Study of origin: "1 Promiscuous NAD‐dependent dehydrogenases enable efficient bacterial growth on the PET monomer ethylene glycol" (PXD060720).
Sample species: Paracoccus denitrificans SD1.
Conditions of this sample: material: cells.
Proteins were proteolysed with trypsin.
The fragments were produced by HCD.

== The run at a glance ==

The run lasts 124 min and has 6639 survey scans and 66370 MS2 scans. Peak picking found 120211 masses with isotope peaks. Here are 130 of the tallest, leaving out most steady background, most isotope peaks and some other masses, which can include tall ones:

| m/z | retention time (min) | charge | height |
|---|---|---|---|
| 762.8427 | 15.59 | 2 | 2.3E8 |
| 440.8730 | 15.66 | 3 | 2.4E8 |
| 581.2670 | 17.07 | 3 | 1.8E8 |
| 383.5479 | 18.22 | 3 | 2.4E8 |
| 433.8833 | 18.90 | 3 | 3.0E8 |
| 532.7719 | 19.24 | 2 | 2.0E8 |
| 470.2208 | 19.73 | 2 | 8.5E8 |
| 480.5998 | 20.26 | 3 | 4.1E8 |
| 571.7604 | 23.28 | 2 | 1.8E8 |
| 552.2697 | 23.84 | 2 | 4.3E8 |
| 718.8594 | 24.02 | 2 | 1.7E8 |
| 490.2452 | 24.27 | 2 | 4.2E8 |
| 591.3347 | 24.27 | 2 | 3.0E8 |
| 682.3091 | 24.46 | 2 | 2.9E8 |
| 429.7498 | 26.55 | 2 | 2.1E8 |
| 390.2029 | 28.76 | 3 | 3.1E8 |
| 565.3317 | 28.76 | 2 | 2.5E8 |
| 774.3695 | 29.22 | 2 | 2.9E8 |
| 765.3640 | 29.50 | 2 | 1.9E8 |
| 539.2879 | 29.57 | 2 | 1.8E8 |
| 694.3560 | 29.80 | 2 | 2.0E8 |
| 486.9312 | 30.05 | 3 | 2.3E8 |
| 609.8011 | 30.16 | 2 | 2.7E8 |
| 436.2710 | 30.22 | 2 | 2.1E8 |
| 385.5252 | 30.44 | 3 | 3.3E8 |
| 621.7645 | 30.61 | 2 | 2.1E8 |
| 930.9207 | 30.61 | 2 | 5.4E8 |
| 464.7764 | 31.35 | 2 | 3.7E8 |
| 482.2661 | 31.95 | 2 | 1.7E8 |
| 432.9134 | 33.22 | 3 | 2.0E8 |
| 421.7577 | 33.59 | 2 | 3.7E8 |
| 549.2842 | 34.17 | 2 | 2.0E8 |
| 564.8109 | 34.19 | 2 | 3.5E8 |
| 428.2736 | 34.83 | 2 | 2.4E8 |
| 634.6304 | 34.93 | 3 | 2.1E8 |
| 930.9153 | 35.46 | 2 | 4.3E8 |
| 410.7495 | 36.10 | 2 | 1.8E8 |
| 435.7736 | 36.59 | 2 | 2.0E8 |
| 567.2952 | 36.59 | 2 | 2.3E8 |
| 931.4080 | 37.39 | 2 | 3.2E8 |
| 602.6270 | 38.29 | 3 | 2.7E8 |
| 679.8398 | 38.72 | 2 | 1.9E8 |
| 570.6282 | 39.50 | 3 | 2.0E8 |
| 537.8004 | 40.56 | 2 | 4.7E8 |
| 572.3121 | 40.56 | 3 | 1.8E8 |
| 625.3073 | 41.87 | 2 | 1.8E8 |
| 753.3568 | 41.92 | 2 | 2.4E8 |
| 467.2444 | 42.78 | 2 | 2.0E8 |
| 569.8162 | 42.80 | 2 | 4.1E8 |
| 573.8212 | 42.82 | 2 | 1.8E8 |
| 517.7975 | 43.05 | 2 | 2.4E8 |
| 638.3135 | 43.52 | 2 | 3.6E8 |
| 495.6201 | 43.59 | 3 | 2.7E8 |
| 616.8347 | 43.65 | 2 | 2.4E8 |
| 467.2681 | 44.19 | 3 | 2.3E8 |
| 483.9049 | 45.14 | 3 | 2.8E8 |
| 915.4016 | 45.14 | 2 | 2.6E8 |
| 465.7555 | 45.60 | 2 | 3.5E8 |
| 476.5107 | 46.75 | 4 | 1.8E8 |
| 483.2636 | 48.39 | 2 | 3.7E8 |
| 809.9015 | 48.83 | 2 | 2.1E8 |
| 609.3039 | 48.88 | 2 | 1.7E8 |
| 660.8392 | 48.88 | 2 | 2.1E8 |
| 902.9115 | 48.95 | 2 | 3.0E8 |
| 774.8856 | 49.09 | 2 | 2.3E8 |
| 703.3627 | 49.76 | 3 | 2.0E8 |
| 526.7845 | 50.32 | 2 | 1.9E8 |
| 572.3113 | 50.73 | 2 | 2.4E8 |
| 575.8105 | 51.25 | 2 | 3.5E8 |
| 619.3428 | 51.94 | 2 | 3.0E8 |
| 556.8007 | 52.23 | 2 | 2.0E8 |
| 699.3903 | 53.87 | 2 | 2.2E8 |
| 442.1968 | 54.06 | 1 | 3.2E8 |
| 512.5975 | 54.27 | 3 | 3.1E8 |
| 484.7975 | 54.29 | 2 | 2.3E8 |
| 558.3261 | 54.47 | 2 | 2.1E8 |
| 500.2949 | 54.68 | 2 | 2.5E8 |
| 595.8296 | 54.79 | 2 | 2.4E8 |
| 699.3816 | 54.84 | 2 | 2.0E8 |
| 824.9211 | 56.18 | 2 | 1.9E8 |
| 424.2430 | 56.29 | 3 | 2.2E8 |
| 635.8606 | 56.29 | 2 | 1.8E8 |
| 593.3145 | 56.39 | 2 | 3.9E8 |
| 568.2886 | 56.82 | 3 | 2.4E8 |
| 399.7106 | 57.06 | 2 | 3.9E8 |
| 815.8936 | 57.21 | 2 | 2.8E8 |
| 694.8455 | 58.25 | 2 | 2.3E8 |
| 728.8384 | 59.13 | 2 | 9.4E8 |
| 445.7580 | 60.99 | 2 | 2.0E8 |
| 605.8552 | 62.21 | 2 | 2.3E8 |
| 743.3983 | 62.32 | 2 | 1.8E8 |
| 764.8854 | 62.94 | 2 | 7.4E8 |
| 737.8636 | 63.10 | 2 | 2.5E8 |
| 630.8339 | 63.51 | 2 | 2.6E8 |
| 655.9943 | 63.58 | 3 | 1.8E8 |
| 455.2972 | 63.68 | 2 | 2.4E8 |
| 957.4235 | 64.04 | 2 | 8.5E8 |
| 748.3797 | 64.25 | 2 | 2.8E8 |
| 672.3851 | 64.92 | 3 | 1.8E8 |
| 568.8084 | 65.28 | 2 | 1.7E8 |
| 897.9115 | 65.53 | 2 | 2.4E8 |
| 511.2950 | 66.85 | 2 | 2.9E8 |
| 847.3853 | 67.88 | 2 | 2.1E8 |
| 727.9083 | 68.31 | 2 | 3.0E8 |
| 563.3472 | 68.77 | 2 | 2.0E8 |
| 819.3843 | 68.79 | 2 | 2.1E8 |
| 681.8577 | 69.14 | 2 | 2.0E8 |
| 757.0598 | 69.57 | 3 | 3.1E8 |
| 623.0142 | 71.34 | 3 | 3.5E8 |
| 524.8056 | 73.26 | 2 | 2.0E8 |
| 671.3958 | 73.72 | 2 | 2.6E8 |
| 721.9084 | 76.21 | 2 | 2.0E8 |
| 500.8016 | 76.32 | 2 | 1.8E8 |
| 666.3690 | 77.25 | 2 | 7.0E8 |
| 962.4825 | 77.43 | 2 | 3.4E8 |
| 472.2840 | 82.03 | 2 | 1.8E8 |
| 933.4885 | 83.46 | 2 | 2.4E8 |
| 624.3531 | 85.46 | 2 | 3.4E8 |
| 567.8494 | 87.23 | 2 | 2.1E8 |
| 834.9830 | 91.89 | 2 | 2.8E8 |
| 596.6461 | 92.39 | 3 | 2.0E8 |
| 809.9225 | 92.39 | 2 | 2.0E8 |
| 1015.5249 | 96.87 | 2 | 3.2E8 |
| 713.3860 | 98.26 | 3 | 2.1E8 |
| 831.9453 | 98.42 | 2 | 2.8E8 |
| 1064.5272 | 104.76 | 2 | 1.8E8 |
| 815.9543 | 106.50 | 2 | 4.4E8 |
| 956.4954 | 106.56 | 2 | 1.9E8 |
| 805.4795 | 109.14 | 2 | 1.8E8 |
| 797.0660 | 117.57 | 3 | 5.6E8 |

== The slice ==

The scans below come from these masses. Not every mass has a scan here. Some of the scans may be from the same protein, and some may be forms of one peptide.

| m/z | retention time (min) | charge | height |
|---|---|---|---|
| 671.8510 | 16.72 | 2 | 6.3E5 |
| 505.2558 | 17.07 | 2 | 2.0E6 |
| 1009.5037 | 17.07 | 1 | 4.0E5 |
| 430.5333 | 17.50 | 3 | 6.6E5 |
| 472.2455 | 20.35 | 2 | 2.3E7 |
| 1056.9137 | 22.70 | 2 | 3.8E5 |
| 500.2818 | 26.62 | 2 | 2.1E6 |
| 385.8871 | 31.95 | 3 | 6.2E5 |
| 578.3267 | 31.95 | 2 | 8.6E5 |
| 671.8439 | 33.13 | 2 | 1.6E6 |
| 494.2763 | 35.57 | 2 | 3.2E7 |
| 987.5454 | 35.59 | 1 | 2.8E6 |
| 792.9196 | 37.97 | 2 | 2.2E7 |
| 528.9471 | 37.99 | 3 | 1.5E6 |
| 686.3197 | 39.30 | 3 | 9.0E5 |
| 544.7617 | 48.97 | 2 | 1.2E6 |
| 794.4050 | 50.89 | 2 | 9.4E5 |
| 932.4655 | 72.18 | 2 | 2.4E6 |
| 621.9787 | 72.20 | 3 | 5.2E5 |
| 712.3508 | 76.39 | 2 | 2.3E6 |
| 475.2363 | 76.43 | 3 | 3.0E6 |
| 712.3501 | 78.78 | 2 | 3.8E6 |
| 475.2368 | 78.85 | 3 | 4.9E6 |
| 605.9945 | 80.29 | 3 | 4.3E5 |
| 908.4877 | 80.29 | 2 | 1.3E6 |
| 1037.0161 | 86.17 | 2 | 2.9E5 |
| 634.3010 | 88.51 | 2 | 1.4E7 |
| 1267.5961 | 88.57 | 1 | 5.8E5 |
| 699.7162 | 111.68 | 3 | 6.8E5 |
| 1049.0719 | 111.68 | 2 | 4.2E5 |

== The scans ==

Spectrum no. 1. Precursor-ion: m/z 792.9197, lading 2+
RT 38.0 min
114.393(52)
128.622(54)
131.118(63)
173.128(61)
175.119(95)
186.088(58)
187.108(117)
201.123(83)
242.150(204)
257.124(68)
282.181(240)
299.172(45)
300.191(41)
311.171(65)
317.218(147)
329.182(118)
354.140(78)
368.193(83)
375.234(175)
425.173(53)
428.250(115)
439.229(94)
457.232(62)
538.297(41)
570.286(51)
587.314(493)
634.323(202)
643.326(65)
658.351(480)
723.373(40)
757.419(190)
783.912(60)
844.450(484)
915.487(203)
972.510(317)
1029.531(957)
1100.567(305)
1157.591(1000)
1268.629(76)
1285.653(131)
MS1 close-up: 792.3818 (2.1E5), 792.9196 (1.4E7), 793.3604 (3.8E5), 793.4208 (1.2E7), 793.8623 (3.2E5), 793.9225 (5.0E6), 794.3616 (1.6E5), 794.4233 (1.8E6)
Fragment annotation: y1 at 175.119, y3 at 375.234, y5 at 587.314, y6 at 658.351, y7 at 757.419, y8 at 844.450, y9 at 915.487, y10 at 972.510, y11 at 1029.531, y12 at 1100.567, y13 at 1157.591, y14 at 1285.653, y14++ at 643.326, b2 at 187.108, b3 at 300.191, b4 at 428.250, y5-NH3 at 570.286, y14-NH3 at 1268.629, y14-H2O++ at 634.323, b3-H2O at 282.181, b6-H2O at 538.297, b9-H2O at 723.373, precursor-H2O++ at 783.912, internal SL-CO at 173.128, internal QG at 186.088, internal SL at 201.123, internal LQ at 242.150, internal QGA at 257.124, internal LQG at 299.172, internal SLQ-H2O at 311.171, internal SLQ at 329.182
Suggested sequence: VSLQGAGGASVAPDTVR
Conf.: 99%
From: DUF3576 domain-containing protein (Pden_2764, A1B5Q4)

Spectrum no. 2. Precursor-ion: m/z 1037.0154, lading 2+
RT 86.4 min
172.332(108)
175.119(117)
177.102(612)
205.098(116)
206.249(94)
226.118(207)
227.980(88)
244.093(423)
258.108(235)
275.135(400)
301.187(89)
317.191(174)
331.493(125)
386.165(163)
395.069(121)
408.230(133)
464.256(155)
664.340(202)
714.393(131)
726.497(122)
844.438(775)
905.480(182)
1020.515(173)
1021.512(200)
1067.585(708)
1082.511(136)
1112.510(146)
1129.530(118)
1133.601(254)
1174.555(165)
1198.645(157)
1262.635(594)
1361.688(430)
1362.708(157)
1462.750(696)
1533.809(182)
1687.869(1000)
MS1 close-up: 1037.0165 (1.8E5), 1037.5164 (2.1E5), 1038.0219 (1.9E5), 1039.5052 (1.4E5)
Fragment annotation: y1 at 175.119, y3 at 317.191, y4 at 464.256, y6 at 664.340, y8 at 905.480, y9 at 1020.515, y10 at 1133.601, y11 at 1262.635, y12 at 1361.688, y13 at 1462.750, y14 at 1533.809, y16 at 1687.869, y16++ at 844.438, b3 at 258.108, b4 at 386.165, internal QP at 226.118, internal DQ at 244.093, y9 M+1 at 1021.512
Suggested sequence: AADQPGATVELDQIAEFAAR
Conf.: 99%
From: Helix-turn-helix domain protein (Pden_1785, A1B2Y8)

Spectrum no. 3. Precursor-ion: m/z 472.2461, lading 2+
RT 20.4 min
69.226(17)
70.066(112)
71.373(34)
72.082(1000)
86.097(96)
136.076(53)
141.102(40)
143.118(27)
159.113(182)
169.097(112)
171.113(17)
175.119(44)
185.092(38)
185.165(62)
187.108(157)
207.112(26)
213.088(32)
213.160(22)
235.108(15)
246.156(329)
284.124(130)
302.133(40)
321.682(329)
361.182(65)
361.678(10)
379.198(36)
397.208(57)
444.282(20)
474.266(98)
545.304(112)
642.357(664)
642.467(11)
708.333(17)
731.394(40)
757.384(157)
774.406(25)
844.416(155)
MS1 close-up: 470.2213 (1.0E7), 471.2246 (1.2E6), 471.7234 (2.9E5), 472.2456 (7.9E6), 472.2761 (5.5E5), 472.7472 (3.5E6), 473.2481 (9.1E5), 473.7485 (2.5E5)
Fragment annotation: y1 at 175.119, y2 at 246.156, y3 at 361.182, y4 at 474.266, y5 at 545.304, y6 at 642.357, y6++ at 321.682, y7 at 757.384, y7++ at 379.198, y8 at 844.416, b2 at 187.108, b3 at 302.133, b2-H2O at 169.097, b3-H2O at 284.124, a2 at 159.113, internal DP-CO at 185.092, internal DP at 213.088, internal DPAL at 397.208, Imm-P at 70.066, Imm-V at 72.082, Imm-L/I at 86.097
Suggested sequence: VSDPALDAR
Conf.: 99%
From: DUF3576 domain-containing protein (Pden_2764, A1B5Q4)

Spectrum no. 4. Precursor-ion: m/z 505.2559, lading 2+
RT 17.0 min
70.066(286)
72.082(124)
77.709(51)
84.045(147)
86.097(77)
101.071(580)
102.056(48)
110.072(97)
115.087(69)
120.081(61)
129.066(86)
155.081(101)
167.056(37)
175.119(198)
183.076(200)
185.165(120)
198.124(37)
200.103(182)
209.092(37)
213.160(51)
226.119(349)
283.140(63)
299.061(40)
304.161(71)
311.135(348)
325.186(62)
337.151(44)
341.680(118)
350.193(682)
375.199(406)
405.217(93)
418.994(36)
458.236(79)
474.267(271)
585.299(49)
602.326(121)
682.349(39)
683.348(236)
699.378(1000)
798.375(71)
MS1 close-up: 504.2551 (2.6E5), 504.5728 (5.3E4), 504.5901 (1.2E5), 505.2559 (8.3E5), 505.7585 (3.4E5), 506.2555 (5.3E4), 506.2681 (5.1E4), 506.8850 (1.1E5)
Fragment annotation: y1 at 175.119, y2 at 304.161, y3 at 375.199, y4 at 474.267, y5 at 602.326, y6 at 699.378, y6++ at 350.193, b2 at 183.076, b3 at 311.135, y5-NH3 at 585.299, y6-NH3 at 682.349, y6-NH3++ at 341.680, y7-H2O++ at 405.217, a1 at 84.045, a2 at 155.081, a3 at 283.140, internal QP-CO at 198.124, internal AQ at 200.103, internal QP at 226.119, internal PQV at 325.186, Imm-P at 70.066, Imm-V at 72.082, Imm-Q at 101.071, Imm-E at 102.056
Suggested sequence: [Gln->pyro-Glu]-QAQPQVAER
Conf.: 99%
From: DUF3576 domain-containing protein (Pden_2764, A1B5Q4)

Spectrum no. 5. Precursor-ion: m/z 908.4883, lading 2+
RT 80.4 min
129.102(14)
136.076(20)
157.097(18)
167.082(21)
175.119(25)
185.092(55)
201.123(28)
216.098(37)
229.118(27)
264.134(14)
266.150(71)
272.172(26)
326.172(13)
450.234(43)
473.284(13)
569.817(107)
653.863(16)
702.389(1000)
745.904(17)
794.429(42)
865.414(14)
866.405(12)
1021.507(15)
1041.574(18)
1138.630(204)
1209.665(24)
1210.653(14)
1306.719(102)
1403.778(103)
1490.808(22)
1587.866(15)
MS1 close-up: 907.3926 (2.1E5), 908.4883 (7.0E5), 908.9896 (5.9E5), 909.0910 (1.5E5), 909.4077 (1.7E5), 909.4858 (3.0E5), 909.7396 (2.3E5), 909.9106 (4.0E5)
Fragment annotation: y1 at 175.119, y2 at 272.172, y9 at 1041.574, y10 at 1138.630, y10++ at 569.817, y11 at 1209.665, y12 at 1306.719, y12++ at 653.863, y13 at 1403.778, y13++ at 702.389, y14 at 1490.808, y14++ at 745.904, y15 at 1587.866, y15++ at 794.429, b2 at 229.118, b3 at 326.172, a2 at 201.123, internal PS-CO at 157.097, internal PS-H2O at 167.082, internal PS at 185.092, internal PPA at 266.150, internal PSPPA at 450.234
Suggested sequence: EVPSPPAPPTMVELVPR
Conf.: 99%
From: AI-2E family transporter (Pden_1300, A1B1L1)

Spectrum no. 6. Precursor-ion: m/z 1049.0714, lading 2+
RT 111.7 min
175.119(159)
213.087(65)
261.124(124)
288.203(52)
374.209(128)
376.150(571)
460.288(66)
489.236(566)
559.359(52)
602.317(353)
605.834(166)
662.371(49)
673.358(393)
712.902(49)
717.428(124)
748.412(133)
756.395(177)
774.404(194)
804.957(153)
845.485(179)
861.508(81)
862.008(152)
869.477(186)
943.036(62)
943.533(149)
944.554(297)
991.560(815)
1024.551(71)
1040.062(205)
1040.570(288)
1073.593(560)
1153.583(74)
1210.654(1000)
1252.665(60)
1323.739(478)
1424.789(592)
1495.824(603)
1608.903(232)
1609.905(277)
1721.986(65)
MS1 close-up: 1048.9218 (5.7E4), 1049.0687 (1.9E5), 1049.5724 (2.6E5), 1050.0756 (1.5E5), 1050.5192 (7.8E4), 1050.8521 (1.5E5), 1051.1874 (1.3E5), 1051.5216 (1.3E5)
Fragment annotation: y1 at 175.119, y2 at 288.203, y4 at 460.288, y5 at 559.359, y7 at 717.428, y8 at 845.485, y9 at 944.554, y10 at 1073.593, y11 at 1210.654, y11++ at 605.834, y12 at 1323.739, y12++ at 662.371, y13 at 1424.789, y13++ at 712.902, y14 at 1495.824, y14++ at 748.412, y15 at 1608.903, y15++ at 804.957, y16 at 1721.986, y16++ at 861.508, y17++ at 943.036, y18++ at 991.560, b2 at 213.087, b3 at 376.150, b4 at 489.236, b5 at 602.317, b6 at 673.358, b7 at 774.404, b9 at 1024.551, b10 at 1153.583, b11 at 1252.665, b7-H2O at 756.395, b8-H2O at 869.477, precursor-H2O++ at 1040.062, precursor-NH3++ at 1040.570, internal PY at 261.124, internal PYL at 374.209, y16++ M+1 at 862.008, y15 M+1 at 1609.905
Suggested sequence: DPYLLATLHEVQSAVTALR
Conf.: 99%
From: Helix-turn-helix domain protein (Pden_1785, A1B2Y8)

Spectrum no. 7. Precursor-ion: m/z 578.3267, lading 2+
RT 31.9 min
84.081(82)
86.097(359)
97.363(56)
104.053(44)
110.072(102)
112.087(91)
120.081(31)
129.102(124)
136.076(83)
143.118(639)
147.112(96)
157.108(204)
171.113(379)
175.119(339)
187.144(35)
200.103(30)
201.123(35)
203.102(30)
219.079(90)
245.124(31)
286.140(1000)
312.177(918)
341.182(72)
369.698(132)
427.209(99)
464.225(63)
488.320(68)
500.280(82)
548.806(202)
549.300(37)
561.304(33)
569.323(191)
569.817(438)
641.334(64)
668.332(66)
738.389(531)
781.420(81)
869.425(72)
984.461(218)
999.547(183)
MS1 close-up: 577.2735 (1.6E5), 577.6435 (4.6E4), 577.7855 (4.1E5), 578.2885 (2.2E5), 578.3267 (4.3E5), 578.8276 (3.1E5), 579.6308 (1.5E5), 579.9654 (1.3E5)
Fragment annotation: y1 at 175.119, y4 at 488.320, y9 at 999.547, y9++ at 500.280, b6 at 668.332, b7 at 781.420, y1-H2O at 157.108, y2-NH3 at 245.124, precursor-H2O++ at 569.323, precursor-NH3++ at 569.817, Imm-L/I at 86.097, Imm-R-NH3 at 112.087
Suggested sequence: RPVGEELLSR
Conf.: 90%
From: Helix-turn-helix domain protein (Pden_1785, A1B2Y8)
Another precursor seems to contribute: AVDMPTIDHR [z=2] - b2 at 171.113, b3 at 286.140, y2 at 312.177, y5 at 641.334, y6 at 738.389, y7 at 869.425, y8 at 984.461

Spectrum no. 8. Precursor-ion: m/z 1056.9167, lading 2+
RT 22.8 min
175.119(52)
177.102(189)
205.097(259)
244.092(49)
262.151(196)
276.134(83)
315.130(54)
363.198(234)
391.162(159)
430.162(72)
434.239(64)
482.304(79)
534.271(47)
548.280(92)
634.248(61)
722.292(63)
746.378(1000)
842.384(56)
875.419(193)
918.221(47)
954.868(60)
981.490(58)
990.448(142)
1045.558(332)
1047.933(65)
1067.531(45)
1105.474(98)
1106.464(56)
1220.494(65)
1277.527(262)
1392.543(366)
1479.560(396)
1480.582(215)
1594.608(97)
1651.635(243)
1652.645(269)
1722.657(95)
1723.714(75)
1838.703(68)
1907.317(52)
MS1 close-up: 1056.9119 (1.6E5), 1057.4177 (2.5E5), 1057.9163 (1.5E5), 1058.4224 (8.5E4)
Fragment annotation: y1 at 175.119, y2 at 262.151, y3 at 363.198, y4 at 434.239, y5 at 548.280, y7 at 746.378, y8 at 875.419, y9 at 990.448, y10 at 1105.474, y11 at 1220.494, y12 at 1277.527, y13 at 1392.543, y14 at 1479.560, y15 at 1594.608, y16 at 1651.635, y17 at 1722.657, y19++ at 954.868, b2 at 205.097, b3 at 276.134, b4 at 391.162, b7 at 634.248, a2 at 177.102, internal DAG at 244.092, internal ADAG at 315.130, y16 M+1 at 1652.645
Suggested sequence: GFADAGDSN[Deamidated]GDDDEPTNATSR
Conf.: 99%
From: ATP-dependent endonuclease (Pden_1439, A1B1Z6)

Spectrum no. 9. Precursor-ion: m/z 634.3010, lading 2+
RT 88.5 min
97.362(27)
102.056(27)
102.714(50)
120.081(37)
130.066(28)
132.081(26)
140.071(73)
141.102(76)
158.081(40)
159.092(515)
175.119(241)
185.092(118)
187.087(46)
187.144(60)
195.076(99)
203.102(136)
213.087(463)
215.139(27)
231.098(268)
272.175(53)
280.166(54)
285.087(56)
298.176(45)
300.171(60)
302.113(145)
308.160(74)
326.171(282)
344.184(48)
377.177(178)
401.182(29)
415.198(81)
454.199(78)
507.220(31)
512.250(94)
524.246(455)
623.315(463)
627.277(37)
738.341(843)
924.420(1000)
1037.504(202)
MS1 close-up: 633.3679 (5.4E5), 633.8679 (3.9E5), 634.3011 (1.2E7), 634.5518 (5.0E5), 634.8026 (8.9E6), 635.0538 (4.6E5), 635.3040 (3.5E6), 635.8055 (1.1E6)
Fragment annotation: y1 at 175.119, y3 at 377.177, y4 at 524.246, y5 at 623.315, y6 at 738.341, y7 at 924.420, y8 at 1037.504, b2 at 231.098, b3 at 344.184, y4-NH3 at 507.220, y7-NH3++ at 454.199, b2-H2O at 213.087, b3-H2O at 326.171, b4-H2O at 512.250, b5-H2O at 627.277, a1 at 102.056, a2 at 203.102, internal TI-CO at 187.144, internal TI at 215.139, internal IW-CO at 272.175, internal IW at 300.171, internal WD at 302.113, internal WDV at 401.182, internal IWD at 415.198, Imm-F at 120.081, Imm-W at 159.092
Suggested sequence: ETIWDVFSDR
Conf.: 99%
From: DUF3576 domain-containing protein (Pden_2764, A1B5Q4)

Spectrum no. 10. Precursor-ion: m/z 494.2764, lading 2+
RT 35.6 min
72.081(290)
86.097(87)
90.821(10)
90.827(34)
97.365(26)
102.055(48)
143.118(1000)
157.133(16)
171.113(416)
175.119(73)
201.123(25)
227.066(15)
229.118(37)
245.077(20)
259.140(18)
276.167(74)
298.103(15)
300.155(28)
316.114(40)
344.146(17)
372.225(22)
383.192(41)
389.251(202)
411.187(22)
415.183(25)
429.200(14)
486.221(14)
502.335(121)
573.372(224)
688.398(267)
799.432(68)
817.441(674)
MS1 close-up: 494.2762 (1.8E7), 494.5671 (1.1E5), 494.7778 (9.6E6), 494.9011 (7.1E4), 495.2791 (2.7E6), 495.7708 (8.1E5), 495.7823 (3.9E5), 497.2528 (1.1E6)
Fragment annotation: y1 at 175.119, y2 at 276.167, y3 at 389.251, y4 at 502.335, y5 at 573.372, y6 at 688.398, y7 at 817.441, b2 at 171.113, b3 at 300.155, b4 at 415.183, b5 at 486.221, y2-NH3 at 259.140, y3-NH3 at 372.225, y7-H2O at 799.432, a2 at 143.118, internal VE-CO at 201.123, internal ED-H2O at 227.066, internal VE at 229.118, internal ED at 245.077, internal EDA-H2O at 298.103, internal EDA at 316.114, internal VED at 344.146, internal EDAI at 429.200, Imm-V at 72.081, Imm-L/I at 86.097, Imm-E at 102.055
Suggested sequence: AVEDAILTR
Conf.: 99%
From: DUF3576 domain-containing protein (Pden_2764, A1B5Q4)

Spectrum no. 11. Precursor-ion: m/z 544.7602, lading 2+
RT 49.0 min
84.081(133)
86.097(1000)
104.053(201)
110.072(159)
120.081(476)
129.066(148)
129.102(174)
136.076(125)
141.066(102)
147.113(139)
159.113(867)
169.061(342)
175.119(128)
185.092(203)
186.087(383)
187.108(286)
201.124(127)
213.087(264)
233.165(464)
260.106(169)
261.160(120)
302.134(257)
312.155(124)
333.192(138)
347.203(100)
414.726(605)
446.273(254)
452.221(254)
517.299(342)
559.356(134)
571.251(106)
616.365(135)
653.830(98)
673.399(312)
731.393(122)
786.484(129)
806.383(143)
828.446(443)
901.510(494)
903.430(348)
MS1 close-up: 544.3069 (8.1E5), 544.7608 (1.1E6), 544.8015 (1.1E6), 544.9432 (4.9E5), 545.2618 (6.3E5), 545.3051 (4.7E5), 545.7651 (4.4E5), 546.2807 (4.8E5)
Fragment annotation: y1 at 147.113, y2 at 333.192, y6 at 806.383, y7 at 903.430, y7++ at 452.221, b2 at 186.087, y1-H2O at 129.102, b2-NH3 at 169.061, Imm-K-NH3 at 84.081
Suggested sequence: GQPSWAEWK
Conf.: 99%
From: Amino acid carrier protein (Pden_0666, A1AZT4)

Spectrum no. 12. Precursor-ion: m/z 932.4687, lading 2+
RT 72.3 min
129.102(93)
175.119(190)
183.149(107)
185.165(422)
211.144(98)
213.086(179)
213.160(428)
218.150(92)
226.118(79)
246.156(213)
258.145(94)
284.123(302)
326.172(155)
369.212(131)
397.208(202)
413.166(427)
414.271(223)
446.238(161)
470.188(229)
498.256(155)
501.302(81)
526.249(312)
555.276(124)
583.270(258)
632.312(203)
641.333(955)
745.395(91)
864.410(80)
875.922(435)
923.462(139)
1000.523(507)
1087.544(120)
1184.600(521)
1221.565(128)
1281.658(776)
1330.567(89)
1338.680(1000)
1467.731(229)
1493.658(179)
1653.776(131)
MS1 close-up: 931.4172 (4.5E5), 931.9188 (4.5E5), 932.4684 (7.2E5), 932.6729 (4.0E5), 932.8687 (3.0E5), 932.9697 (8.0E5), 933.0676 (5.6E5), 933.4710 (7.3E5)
Fragment annotation: y1 at 175.119, y2 at 246.156, y4 at 446.238, y5 at 632.312, y6 at 745.395, y9 at 1000.523, y10 at 1087.544, y11 at 1184.600, y12 at 1281.658, y12++ at 641.333, y13 at 1338.680, y14 at 1467.731, y16 at 1653.776, y17++ at 875.922, b2 at 211.144, b3 at 326.172, b4 at 397.208, b5 at 526.249, b6 at 583.270, b9 at 864.410, a2 at 183.149, a4 at 369.212, a5 at 498.256, a6 at 555.276, precursor-H2O++ at 923.462, internal PD at 213.086, internal PDA at 284.123, internal PDAE at 413.166, internal PDAEG at 470.188
Suggested sequence: IPDAEGPPSPSALWAEAR
Conf.: 99%
From: AI-2E family transporter (Pden_1300, A1B1L1)

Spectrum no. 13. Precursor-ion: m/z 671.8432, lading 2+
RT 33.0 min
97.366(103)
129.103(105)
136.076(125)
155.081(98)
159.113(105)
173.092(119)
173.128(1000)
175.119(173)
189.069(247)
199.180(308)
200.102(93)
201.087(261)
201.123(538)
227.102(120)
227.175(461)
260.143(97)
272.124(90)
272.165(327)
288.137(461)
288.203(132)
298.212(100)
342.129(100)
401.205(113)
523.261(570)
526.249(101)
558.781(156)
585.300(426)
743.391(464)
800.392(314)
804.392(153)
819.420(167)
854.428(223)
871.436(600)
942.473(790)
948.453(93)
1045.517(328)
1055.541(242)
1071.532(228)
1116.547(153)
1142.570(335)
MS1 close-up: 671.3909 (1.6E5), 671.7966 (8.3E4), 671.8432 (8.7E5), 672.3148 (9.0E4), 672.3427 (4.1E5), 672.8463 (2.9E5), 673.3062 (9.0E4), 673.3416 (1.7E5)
Fragment annotation: y1 at 175.119, y5 at 585.300, y7 at 800.392, y8 at 871.436, y10 at 1055.541, b2 at 189.069, b3 at 288.137, b10 at 942.473, b11 at 1071.532, a3 at 260.143
Suggested sequence: MGVLAASQPSEPR
Conf.: 90%

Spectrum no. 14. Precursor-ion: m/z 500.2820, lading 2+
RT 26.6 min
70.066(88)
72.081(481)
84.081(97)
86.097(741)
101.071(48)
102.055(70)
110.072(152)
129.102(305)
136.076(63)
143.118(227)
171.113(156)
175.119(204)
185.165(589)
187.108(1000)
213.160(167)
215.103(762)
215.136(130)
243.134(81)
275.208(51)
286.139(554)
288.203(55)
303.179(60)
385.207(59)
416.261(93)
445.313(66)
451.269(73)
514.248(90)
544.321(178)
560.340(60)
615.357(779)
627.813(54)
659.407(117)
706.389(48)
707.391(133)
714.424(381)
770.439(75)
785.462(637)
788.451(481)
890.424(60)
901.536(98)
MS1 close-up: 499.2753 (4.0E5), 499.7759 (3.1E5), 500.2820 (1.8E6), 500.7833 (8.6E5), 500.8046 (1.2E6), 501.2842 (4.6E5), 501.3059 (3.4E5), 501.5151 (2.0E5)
Fragment annotation: y1 at 175.119, y2 at 303.179, y3 at 416.261, y4 at 544.321, y5 at 615.357, y6 at 714.424, y7 at 785.462, b2 at 215.103, b3 at 286.139, b4 at 385.207, a2 at 187.108, internal VA-CO at 143.118, internal VA at 171.113, Imm-V at 72.081, Imm-L/I at 86.097, Imm-Q at 101.071
Suggested sequence: DVAVAQIQR
Conf.: 99%
From: AI-2E family transporter (Pden_1300, A1B1L1)
Another precursor seems to contribute: VIEVDGLKK [z=2] - b2 at 213.160, y2 at 275.208, y4 at 445.313, y5 at 560.340, y6 at 659.407, y7 at 788.451, y8 at 901.536

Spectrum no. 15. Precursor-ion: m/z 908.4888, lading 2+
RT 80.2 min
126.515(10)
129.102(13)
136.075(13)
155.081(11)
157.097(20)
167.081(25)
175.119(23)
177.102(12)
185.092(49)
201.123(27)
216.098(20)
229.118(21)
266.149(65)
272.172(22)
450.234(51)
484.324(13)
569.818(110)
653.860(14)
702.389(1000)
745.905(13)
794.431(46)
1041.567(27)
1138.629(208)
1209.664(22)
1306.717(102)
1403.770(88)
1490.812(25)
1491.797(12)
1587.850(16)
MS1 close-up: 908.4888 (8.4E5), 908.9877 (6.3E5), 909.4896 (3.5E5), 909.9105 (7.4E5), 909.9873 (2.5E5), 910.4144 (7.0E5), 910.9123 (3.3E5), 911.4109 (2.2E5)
Same precursor as scan 5 and at about the same time. Shared peaks include scan 5's y12, y12++, y13, y13++, y14, y14++, y15 and y15++.
Fragment annotation: y1 at 175.119, y2 at 272.172, y4 at 484.324, y9 at 1041.567, y10 at 1138.629, y10++ at 569.818, y11 at 1209.664, y12 at 1306.717, y12++ at 653.860, y13 at 1403.770, y13++ at 702.389, y14 at 1490.812, y14++ at 745.905, y15 at 1587.850, y15++ at 794.431, b2 at 229.118, a2 at 201.123, internal PS-CO at 157.097, internal PS-H2O at 167.081, internal PS at 185.092, internal PPA at 266.149, internal PSPPA at 450.234
Suggested sequence: EVPSPPAPPTMVELVPR
Conf.: 99%
From: AI-2E family transporter (Pden_1300, A1B1L1)

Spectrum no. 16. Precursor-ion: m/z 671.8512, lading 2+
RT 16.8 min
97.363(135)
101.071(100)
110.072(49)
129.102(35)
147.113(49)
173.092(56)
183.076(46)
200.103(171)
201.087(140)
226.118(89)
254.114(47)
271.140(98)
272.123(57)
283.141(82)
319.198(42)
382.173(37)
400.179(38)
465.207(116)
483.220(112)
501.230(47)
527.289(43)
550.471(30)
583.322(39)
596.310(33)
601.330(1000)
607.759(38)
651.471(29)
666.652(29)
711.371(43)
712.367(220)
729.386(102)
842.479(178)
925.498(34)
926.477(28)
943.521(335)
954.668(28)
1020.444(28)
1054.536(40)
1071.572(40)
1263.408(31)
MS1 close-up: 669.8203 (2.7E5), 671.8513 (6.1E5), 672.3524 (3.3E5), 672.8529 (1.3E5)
Fragment annotation: y1 at 147.113, y3 at 319.198, y7 at 601.330, y8 at 729.386, y9 at 842.479, y10 at 943.521, y11 at 1071.572, b2 at 201.087, b3 at 272.123, b4 at 400.179, b5 at 501.230, y1-H2O at 129.102, y7-H2O at 583.322, y8-H2O at 711.371, y8-NH3 at 712.367, y10-H2O at 925.498, y10-NH3 at 926.477, y11-NH3 at 1054.536, y11-H2O++ at 527.289, b2-H2O at 183.076, b3-H2O at 254.114, b4-H2O at 382.173, b5-H2O at 483.220, b6-H2O at 596.310, a2 at 173.092, internal AQ at 200.103, internal QP at 226.118, internal AAQ at 271.140, internal QPG at 283.141, Imm-Q at 101.071
Suggested sequence: EAAQTLQPGGATAK
Conf.: 99%
From: ATP-dependent endonuclease (Pden_1439, A1B1Z6)

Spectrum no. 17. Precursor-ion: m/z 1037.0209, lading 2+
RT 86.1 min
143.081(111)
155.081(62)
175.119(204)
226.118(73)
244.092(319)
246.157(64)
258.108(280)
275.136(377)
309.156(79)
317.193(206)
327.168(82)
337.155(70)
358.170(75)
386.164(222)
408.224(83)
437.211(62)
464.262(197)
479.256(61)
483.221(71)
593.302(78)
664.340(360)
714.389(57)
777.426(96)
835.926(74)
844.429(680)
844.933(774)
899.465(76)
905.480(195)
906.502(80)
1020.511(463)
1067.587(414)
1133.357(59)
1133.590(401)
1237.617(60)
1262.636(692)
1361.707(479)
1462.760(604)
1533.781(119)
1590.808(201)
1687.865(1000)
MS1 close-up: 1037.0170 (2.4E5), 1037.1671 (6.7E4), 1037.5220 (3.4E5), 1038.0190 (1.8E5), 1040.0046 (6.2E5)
The same precursor as scan 2 and at about the same time. Recurring here: scan 2's y9, y10, y11, y12, y13, y14, y16 and y16++.
Fragment annotation: y1 at 175.119, y2 at 246.157, y3 at 317.193, y4 at 464.262, y5 at 593.302, y6 at 664.340, y7 at 777.426, y8 at 905.480, y9 at 1020.511, y10 at 1133.590, y11 at 1262.636, y12 at 1361.707, y13 at 1462.760, y14 at 1533.781, y15 at 1590.808, y16 at 1687.865, y16++ at 844.429, b2 at 143.081, b3 at 258.108, b4 at 386.164, b5 at 483.221, y16-NH3++ at 835.926, y17-H2O++ at 899.465, a4 at 358.170, internal PG at 155.081, internal QP at 226.118, internal DQ at 244.092, internal PGAT at 327.168, y16++ M+1 at 844.933
Suggested sequence: AADQPGATVELDQIAEFAAR
Conf.: 90%
From: Helix-turn-helix domain protein (Pden_1785, A1B2Y8)

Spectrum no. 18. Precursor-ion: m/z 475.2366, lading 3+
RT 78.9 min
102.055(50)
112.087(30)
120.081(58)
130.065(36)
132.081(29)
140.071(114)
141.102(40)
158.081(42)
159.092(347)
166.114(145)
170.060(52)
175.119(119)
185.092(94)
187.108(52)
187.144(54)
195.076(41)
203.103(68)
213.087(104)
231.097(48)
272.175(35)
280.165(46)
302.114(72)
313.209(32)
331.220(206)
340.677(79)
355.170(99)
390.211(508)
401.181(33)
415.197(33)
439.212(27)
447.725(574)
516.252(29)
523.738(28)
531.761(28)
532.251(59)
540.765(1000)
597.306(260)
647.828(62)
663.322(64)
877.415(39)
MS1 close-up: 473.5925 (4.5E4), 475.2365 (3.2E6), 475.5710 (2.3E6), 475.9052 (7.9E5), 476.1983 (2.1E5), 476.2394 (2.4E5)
Fragment annotation: y1 at 175.119, y2 at 331.220, y2++ at 166.114, y5++ at 340.677, y6++ at 390.211, y7++ at 447.725, y8++ at 540.765, y9++ at 597.306, y10++ at 647.828, b2 at 231.097, y2-H2O at 313.209, y4-NH3 at 516.252, y5-NH3 at 663.322, y7-NH3 at 877.415, y7-NH3++ at 439.212, y8-H2O++ at 531.761, y8-NH3++ at 532.251, b2-H2O at 213.087, a1 at 102.055, a2 at 203.103, internal WD at 302.114, internal WDV at 401.181, internal IWD at 415.197, Imm-R-NH3 at 112.087, Imm-F at 120.081, Imm-W at 159.092
Suggested sequence: ETIWDVFSDRR
Conf.: 99%
From: DUF3576 domain-containing protein (Pden_2764, A1B5Q4)

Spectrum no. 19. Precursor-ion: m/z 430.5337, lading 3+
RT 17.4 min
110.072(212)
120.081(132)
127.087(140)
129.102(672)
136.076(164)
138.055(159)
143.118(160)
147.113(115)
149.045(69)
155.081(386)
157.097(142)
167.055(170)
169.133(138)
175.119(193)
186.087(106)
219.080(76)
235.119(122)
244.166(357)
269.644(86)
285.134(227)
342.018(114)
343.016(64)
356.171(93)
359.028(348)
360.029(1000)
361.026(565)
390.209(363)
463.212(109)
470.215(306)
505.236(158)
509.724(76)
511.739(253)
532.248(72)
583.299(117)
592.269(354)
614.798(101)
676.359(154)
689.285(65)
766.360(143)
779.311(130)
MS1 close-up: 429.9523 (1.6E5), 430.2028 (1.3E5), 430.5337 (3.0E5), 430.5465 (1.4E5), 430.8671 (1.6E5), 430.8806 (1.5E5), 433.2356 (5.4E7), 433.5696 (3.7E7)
Fragment annotation: y1 at 175.119, y3 at 390.209, y4 at 505.236, y5 at 592.269, b2 at 285.134, b3 at 356.171, b4 at 470.215, b5 at 583.299, y6-H2O at 689.285, Imm-H at 110.072, Imm-F at 120.081
Suggested sequence: FHANLDSDSQR
Conf.: 99%
From: Helix-turn-helix domain protein (Pden_1785, A1B2Y8)

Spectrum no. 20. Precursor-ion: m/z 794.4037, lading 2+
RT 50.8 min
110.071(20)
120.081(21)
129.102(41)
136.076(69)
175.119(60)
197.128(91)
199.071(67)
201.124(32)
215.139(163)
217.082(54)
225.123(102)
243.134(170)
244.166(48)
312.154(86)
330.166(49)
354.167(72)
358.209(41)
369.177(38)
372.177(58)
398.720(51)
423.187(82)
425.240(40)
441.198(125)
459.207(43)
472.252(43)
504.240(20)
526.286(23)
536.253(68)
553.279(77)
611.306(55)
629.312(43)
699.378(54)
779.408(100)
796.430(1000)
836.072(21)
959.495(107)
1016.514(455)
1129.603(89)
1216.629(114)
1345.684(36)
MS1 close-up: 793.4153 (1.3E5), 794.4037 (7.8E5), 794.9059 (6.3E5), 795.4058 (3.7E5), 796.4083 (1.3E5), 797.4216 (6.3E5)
Fragment annotation: y2 at 244.166, y3 at 358.209, y4 at 472.252, y7 at 699.378, y8 at 796.430, y8++ at 398.720, y9 at 959.495, y10 at 1016.514, y11 at 1129.603, y12 at 1216.629, y13 at 1345.684, b2 at 243.134, b3 at 372.177, b4 at 459.207, b6 at 629.312, y1-H2O at 129.102, y8-NH3 at 779.408, b2-H2O at 225.123, b3-H2O at 354.167, b4-H2O at 441.198, b6-H2O at 611.306, a2 at 215.139, internal ES-H2O at 199.071, internal SL at 201.124, internal ES at 217.082, internal LES-H2O at 312.154, internal LES at 330.166, Imm-Y at 136.076
Suggested sequence: ELESLGYPGGLNNPK
Conf.: 99%
From: ATP-dependent endonuclease (Pden_1439, A1B1Z6)

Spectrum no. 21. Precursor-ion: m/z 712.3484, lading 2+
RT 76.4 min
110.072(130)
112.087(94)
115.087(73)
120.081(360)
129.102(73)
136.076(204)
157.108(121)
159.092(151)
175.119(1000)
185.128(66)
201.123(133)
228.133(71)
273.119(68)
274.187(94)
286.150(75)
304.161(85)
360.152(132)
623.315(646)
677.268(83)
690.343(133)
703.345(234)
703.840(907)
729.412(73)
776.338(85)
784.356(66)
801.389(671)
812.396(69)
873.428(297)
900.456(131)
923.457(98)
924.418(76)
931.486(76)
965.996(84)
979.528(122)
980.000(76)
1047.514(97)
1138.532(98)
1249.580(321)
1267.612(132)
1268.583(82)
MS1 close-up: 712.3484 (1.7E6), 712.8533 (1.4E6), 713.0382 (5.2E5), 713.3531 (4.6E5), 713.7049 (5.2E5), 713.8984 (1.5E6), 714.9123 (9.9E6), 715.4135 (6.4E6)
Relative to scan 9, this peptide measures about 156.09 Da heavier. The peaks in common include that scan's y1, y5 and y7.
Fragment annotation: y1 at 175.119, y5 at 623.315, y7 at 924.418, b2 at 286.150, b6 at 801.389, b7 at 900.456, b8 at 1047.514, b10 at 1249.580, y1-H2O at 157.108, y2-NH3 at 273.119, y3-NH3 at 360.152, b6-NH3 at 784.356, precursor-H2O++ at 703.345, precursor-NH3++ at 703.840, Imm-R-NH3 at 112.087, Imm-F at 120.081, Imm-W at 159.092
Suggested sequence: RETIWDVFSDR
Conf.: 99%
From: DUF3576 domain-containing protein (Pden_2764, A1B5Q4)

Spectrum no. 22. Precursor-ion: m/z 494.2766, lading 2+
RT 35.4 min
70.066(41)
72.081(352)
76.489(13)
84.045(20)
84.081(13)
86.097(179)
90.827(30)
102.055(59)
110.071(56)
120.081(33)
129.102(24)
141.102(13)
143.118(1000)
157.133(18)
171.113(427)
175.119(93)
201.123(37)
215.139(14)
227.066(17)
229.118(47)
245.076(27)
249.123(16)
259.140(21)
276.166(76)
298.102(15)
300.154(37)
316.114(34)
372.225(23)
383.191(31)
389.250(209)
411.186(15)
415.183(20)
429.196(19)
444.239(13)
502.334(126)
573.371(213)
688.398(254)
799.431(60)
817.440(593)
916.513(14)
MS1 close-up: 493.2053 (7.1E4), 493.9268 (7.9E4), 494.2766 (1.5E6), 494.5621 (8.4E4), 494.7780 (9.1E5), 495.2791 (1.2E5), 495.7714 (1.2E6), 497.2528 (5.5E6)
The same precursor as scan 10 and at about the same time. The peaks in common include scan 10's b4, y1, y2, y3, y4, y5, y6 and y7.
Fragment annotation: y1 at 175.119, y2 at 276.166, y3 at 389.250, y4 at 502.334, y5 at 573.371, y6 at 688.398, y7 at 817.440, y8 at 916.513, b2 at 171.113, b3 at 300.154, b4 at 415.183, y2-NH3 at 259.140, y3-NH3 at 372.225, y7-H2O at 799.431, a2 at 143.118, internal VE-CO at 201.123, internal LT at 215.139, internal ED-H2O at 227.066, internal VE at 229.118, internal ED at 245.076, internal EDA-H2O at 298.102, internal EDA at 316.114, internal EDAI at 429.196, Imm-V at 72.081, Imm-E-H2O at 84.045, Imm-L/I at 86.097, Imm-E at 102.055
Suggested sequence: AVEDAILTR
Conf.: 99%
From: DUF3576 domain-containing protein (Pden_2764, A1B5Q4)

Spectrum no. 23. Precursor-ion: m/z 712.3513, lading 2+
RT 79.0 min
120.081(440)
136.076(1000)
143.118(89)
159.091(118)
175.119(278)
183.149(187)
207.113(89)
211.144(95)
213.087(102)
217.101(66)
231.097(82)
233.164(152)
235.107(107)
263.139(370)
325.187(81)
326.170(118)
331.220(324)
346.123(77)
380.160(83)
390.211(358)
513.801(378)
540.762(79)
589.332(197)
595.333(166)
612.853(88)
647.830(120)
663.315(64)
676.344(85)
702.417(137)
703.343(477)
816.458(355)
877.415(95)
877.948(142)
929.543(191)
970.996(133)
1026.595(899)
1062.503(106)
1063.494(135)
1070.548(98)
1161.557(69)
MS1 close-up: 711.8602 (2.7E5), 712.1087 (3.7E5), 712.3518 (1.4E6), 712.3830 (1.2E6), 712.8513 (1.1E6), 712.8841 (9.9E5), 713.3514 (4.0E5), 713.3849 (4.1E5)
The same neutral mass as scan 18, at another charge and at about the same time. The peaks in common include scan 18's b2, y1, y2, y6++, y8++ and y10++.
Fragment annotation: y1 at 175.119, y2 at 331.220, y6++ at 390.211, y8++ at 540.762, y10++ at 647.830, b2 at 231.097, y5-NH3 at 663.315, y7-NH3 at 877.415, y8-H2O at 1062.503, y8-NH3 at 1063.494, b2-H2O at 213.087, b3-H2O at 326.170, precursor-H2O++ at 703.343, Imm-F at 120.081, Imm-W at 159.091
Suggested sequence: ETIWDVFSDRR
Conf.: 99%
From: DUF3576 domain-containing protein (Pden_2764, A1B5Q4)

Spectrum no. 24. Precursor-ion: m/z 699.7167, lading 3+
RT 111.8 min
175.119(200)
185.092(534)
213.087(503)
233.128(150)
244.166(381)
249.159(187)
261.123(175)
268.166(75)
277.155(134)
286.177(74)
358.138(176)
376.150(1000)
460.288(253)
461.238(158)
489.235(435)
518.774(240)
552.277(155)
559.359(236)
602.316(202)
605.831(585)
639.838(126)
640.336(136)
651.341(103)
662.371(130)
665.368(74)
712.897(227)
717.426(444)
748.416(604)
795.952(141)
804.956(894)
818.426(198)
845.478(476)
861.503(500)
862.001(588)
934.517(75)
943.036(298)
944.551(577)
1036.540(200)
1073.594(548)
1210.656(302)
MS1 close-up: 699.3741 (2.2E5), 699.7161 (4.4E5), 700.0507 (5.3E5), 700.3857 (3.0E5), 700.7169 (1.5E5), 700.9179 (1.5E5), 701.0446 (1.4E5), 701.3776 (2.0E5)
Same neutral mass as scan 6, in a different charge state and at about the same time. Recurring here: that scan's y11, y11++, y12++, y13++, y14++, y15++, y16++ and y17++.
Fragment annotation: y1 at 175.119, y4 at 460.288, y5 at 559.359, y7 at 717.426, y8 at 845.478, y9 at 944.551, y10 at 1073.594, y11 at 1210.656, y11++ at 605.831, y12++ at 662.371, y13++ at 712.897, y14++ at 748.416, y15++ at 804.956, y16++ at 861.503, y17++ at 943.036, b2 at 213.087, b3 at 376.150, b4 at 489.235, b5 at 602.316, y15-H2O++ at 795.952, y17-NH3++ at 934.517, b3-H2O at 358.138, a2 at 185.092, a4 at 461.238, internal PY-CO at 233.128, internal YL-CO at 249.159, internal PY at 261.123, internal LAT-H2O at 268.166, internal YL at 277.155, internal LAT at 286.177, y16++ M+1 at 862.001
Suggested sequence: DPYLLATLHEVQSAVTALR
Conf.: 99%
From: Helix-turn-helix domain protein (Pden_1785, A1B2Y8)

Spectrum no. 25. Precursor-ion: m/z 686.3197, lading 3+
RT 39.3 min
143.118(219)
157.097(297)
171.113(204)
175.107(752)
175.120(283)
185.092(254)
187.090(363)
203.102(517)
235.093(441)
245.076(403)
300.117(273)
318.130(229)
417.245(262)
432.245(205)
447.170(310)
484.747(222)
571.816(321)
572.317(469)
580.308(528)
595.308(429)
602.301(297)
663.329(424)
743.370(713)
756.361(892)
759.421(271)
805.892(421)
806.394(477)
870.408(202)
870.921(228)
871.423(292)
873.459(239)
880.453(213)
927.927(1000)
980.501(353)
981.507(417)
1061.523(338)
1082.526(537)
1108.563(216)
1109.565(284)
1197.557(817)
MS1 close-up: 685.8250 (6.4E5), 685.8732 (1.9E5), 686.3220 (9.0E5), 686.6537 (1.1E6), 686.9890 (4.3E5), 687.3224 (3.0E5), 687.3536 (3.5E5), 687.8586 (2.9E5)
Fragment annotation: y1 at 175.120, y3 at 417.245, y4 at 580.308, y5 at 743.370, y6 at 871.423, y7++ at 484.747, y9 at 1082.526, y10 at 1197.557, y11++ at 663.329, y13++ at 756.361, y14++ at 805.892, y15++ at 870.408, y16++ at 927.927, b2 at 203.102, b3 at 318.130, b4 at 447.170, b2-H2O at 185.092, b3-H2O at 300.117, a2 at 175.107, internal VG at 157.097, internal DE at 245.076, y14++ M+1 at 806.394
Suggested sequence: TTDEVGEKN[Deamidated]GGPQYYLER
Conf.: 99%
From: Amino acid carrier protein (Pden_0666, A1AZT4)

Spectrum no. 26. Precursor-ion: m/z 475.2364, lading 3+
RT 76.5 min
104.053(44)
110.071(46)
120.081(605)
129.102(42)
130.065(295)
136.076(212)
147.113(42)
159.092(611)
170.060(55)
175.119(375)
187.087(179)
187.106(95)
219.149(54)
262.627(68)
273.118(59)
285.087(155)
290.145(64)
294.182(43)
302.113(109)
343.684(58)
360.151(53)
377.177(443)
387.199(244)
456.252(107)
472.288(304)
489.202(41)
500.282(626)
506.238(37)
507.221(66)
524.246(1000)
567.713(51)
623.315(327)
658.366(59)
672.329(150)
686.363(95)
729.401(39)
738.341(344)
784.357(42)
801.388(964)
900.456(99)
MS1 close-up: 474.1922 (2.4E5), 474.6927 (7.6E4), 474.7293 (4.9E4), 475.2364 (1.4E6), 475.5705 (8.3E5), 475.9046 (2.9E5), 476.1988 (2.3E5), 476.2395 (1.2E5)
The same neutral mass as scan 21, in a different charge state and at about the same time. Shared peaks include scan 21's b6, b7, y1 and y5.
Fragment annotation: y1 at 175.119, y2 at 290.145, y3 at 377.177, y4 at 524.246, y4++ at 262.627, y5 at 623.315, y6 at 738.341, b3 at 387.199, b4 at 500.282, b5 at 686.363, b5++ at 343.684, b6 at 801.388, b7 at 900.456, y2-NH3 at 273.118, y3-NH3 at 360.151, y4-H2O at 506.238, y4-NH3 at 507.221, b6-NH3 at 784.357, a4 at 472.288, a5 at 658.366, internal WD at 302.113, Imm-F at 120.081, Imm-W at 159.092
Suggested sequence: RETIWDVFSDR
Conf.: 99%
From: DUF3576 domain-containing protein (Pden_2764, A1B5Q4)

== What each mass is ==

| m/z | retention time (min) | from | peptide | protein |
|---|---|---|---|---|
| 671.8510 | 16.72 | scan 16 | EAAQTLQPGGATAK | ATP-dependent endonuclease (A1B1Z6) |
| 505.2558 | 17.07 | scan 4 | [Gln->pyro-Glu]-QAQPQVAER | DUF3576 domain-containing protein (A1B5Q4) |
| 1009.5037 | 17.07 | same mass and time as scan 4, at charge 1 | [Gln->pyro-Glu]-QAQPQVAER | DUF3576 domain-containing protein (A1B5Q4) |
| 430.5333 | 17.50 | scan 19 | FHANLDSDSQR | Helix-turn-helix domain protein (A1B2Y8) |
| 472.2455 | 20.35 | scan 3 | VSDPALDAR | DUF3576 domain-containing protein (A1B5Q4) |
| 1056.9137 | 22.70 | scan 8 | GFADAGDSN[Deamidated]GDDDEPTNATSR | ATP-dependent endonuclease (A1B1Z6) |
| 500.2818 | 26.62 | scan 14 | DVAVAQIQR | AI-2E family transporter (A1B1L1) |
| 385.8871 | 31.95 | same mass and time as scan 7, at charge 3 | RPVGEELLSR | Helix-turn-helix domain protein (A1B2Y8) |
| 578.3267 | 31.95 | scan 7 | RPVGEELLSR | Helix-turn-helix domain protein (A1B2Y8) |
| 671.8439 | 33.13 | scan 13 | MGVLAASQPSEPR | - |
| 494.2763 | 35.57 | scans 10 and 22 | AVEDAILTR | DUF3576 domain-containing protein (A1B5Q4) |
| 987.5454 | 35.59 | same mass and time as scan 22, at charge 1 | AVEDAILTR | DUF3576 domain-containing protein (A1B5Q4) |
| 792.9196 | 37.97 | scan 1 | VSLQGAGGASVAPDTVR | DUF3576 domain-containing protein (A1B5Q4) |
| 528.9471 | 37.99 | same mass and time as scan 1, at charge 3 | VSLQGAGGASVAPDTVR | DUF3576 domain-containing protein (A1B5Q4) |
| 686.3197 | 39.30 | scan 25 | TTDEVGEKN[Deamidated]GGPQYYLER | Amino acid carrier protein (A1AZT4) |
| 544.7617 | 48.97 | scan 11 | GQPSWAEWK | Amino acid carrier protein (A1AZT4) |
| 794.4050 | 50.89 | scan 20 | ELESLGYPGGLNNPK | ATP-dependent endonuclease (A1B1Z6) |
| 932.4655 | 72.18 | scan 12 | IPDAEGPPSPSALWAEAR | AI-2E family transporter (A1B1L1) |
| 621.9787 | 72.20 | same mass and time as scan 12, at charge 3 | IPDAEGPPSPSALWAEAR | AI-2E family transporter (A1B1L1) |
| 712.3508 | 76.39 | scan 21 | RETIWDVFSDR | DUF3576 domain-containing protein (A1B5Q4) |
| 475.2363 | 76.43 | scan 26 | RETIWDVFSDR | DUF3576 domain-containing protein (A1B5Q4) |
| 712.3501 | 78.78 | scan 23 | ETIWDVFSDRR | DUF3576 domain-containing protein (A1B5Q4) |
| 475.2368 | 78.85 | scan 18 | ETIWDVFSDRR | DUF3576 domain-containing protein (A1B5Q4) |
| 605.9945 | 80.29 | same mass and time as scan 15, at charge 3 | EVPSPPAPPTMVELVPR | AI-2E family transporter (A1B1L1) |
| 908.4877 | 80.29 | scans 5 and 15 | EVPSPPAPPTMVELVPR | AI-2E family transporter (A1B1L1) |
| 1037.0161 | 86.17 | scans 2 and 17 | AADQPGATVELDQIAEFAAR | Helix-turn-helix domain protein (A1B2Y8) |
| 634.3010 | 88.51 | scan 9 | ETIWDVFSDR | DUF3576 domain-containing protein (A1B5Q4) |
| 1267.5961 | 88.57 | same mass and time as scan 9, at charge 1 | ETIWDVFSDR | DUF3576 domain-containing protein (A1B5Q4) |
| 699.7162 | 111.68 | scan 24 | DPYLLATLHEVQSAVTALR | Helix-turn-helix domain protein (A1B2Y8) |
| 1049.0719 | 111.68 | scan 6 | DPYLLATLHEVQSAVTALR | Helix-turn-helix domain protein (A1B2Y8) |

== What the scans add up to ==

- Scans 1, 3, 4, 9, 10, 18, 21, 22, 23 and 26: 7 peptides of DUF3576 domain-containing protein (Pden_2764, A1B5Q4). These scans cover residues 46-66, 121-129 and 133-158 of its 169 residues.
- Scans 2, 6, 7, 17, 19 and 24: 4 peptides of Helix-turn-helix domain protein (Pden_1785, A1B2Y8). These scans cover residues 52-61, 92-111, 143-161 and 181-191 of its 428 residues.
- Scans 5, 12, 14 and 15: 3 peptides of AI-2E family transporter (Pden_1300, A1B1L1). These scans cover residues 350-366, 381-389 and 409-426 of its 434 residues.
- Scans 8, 16 and 20: 3 peptides of ATP-dependent endonuclease (Pden_1439, A1B1Z6). These scans cover residues 142-155, 225-245 and 297-311 of its 744 residues.
- Scans 11 and 25: 2 peptides of Amino acid carrier protein (Pden_0666, A1AZT4). These scans cover residues 126-143 and 474-482 of its 487 residues.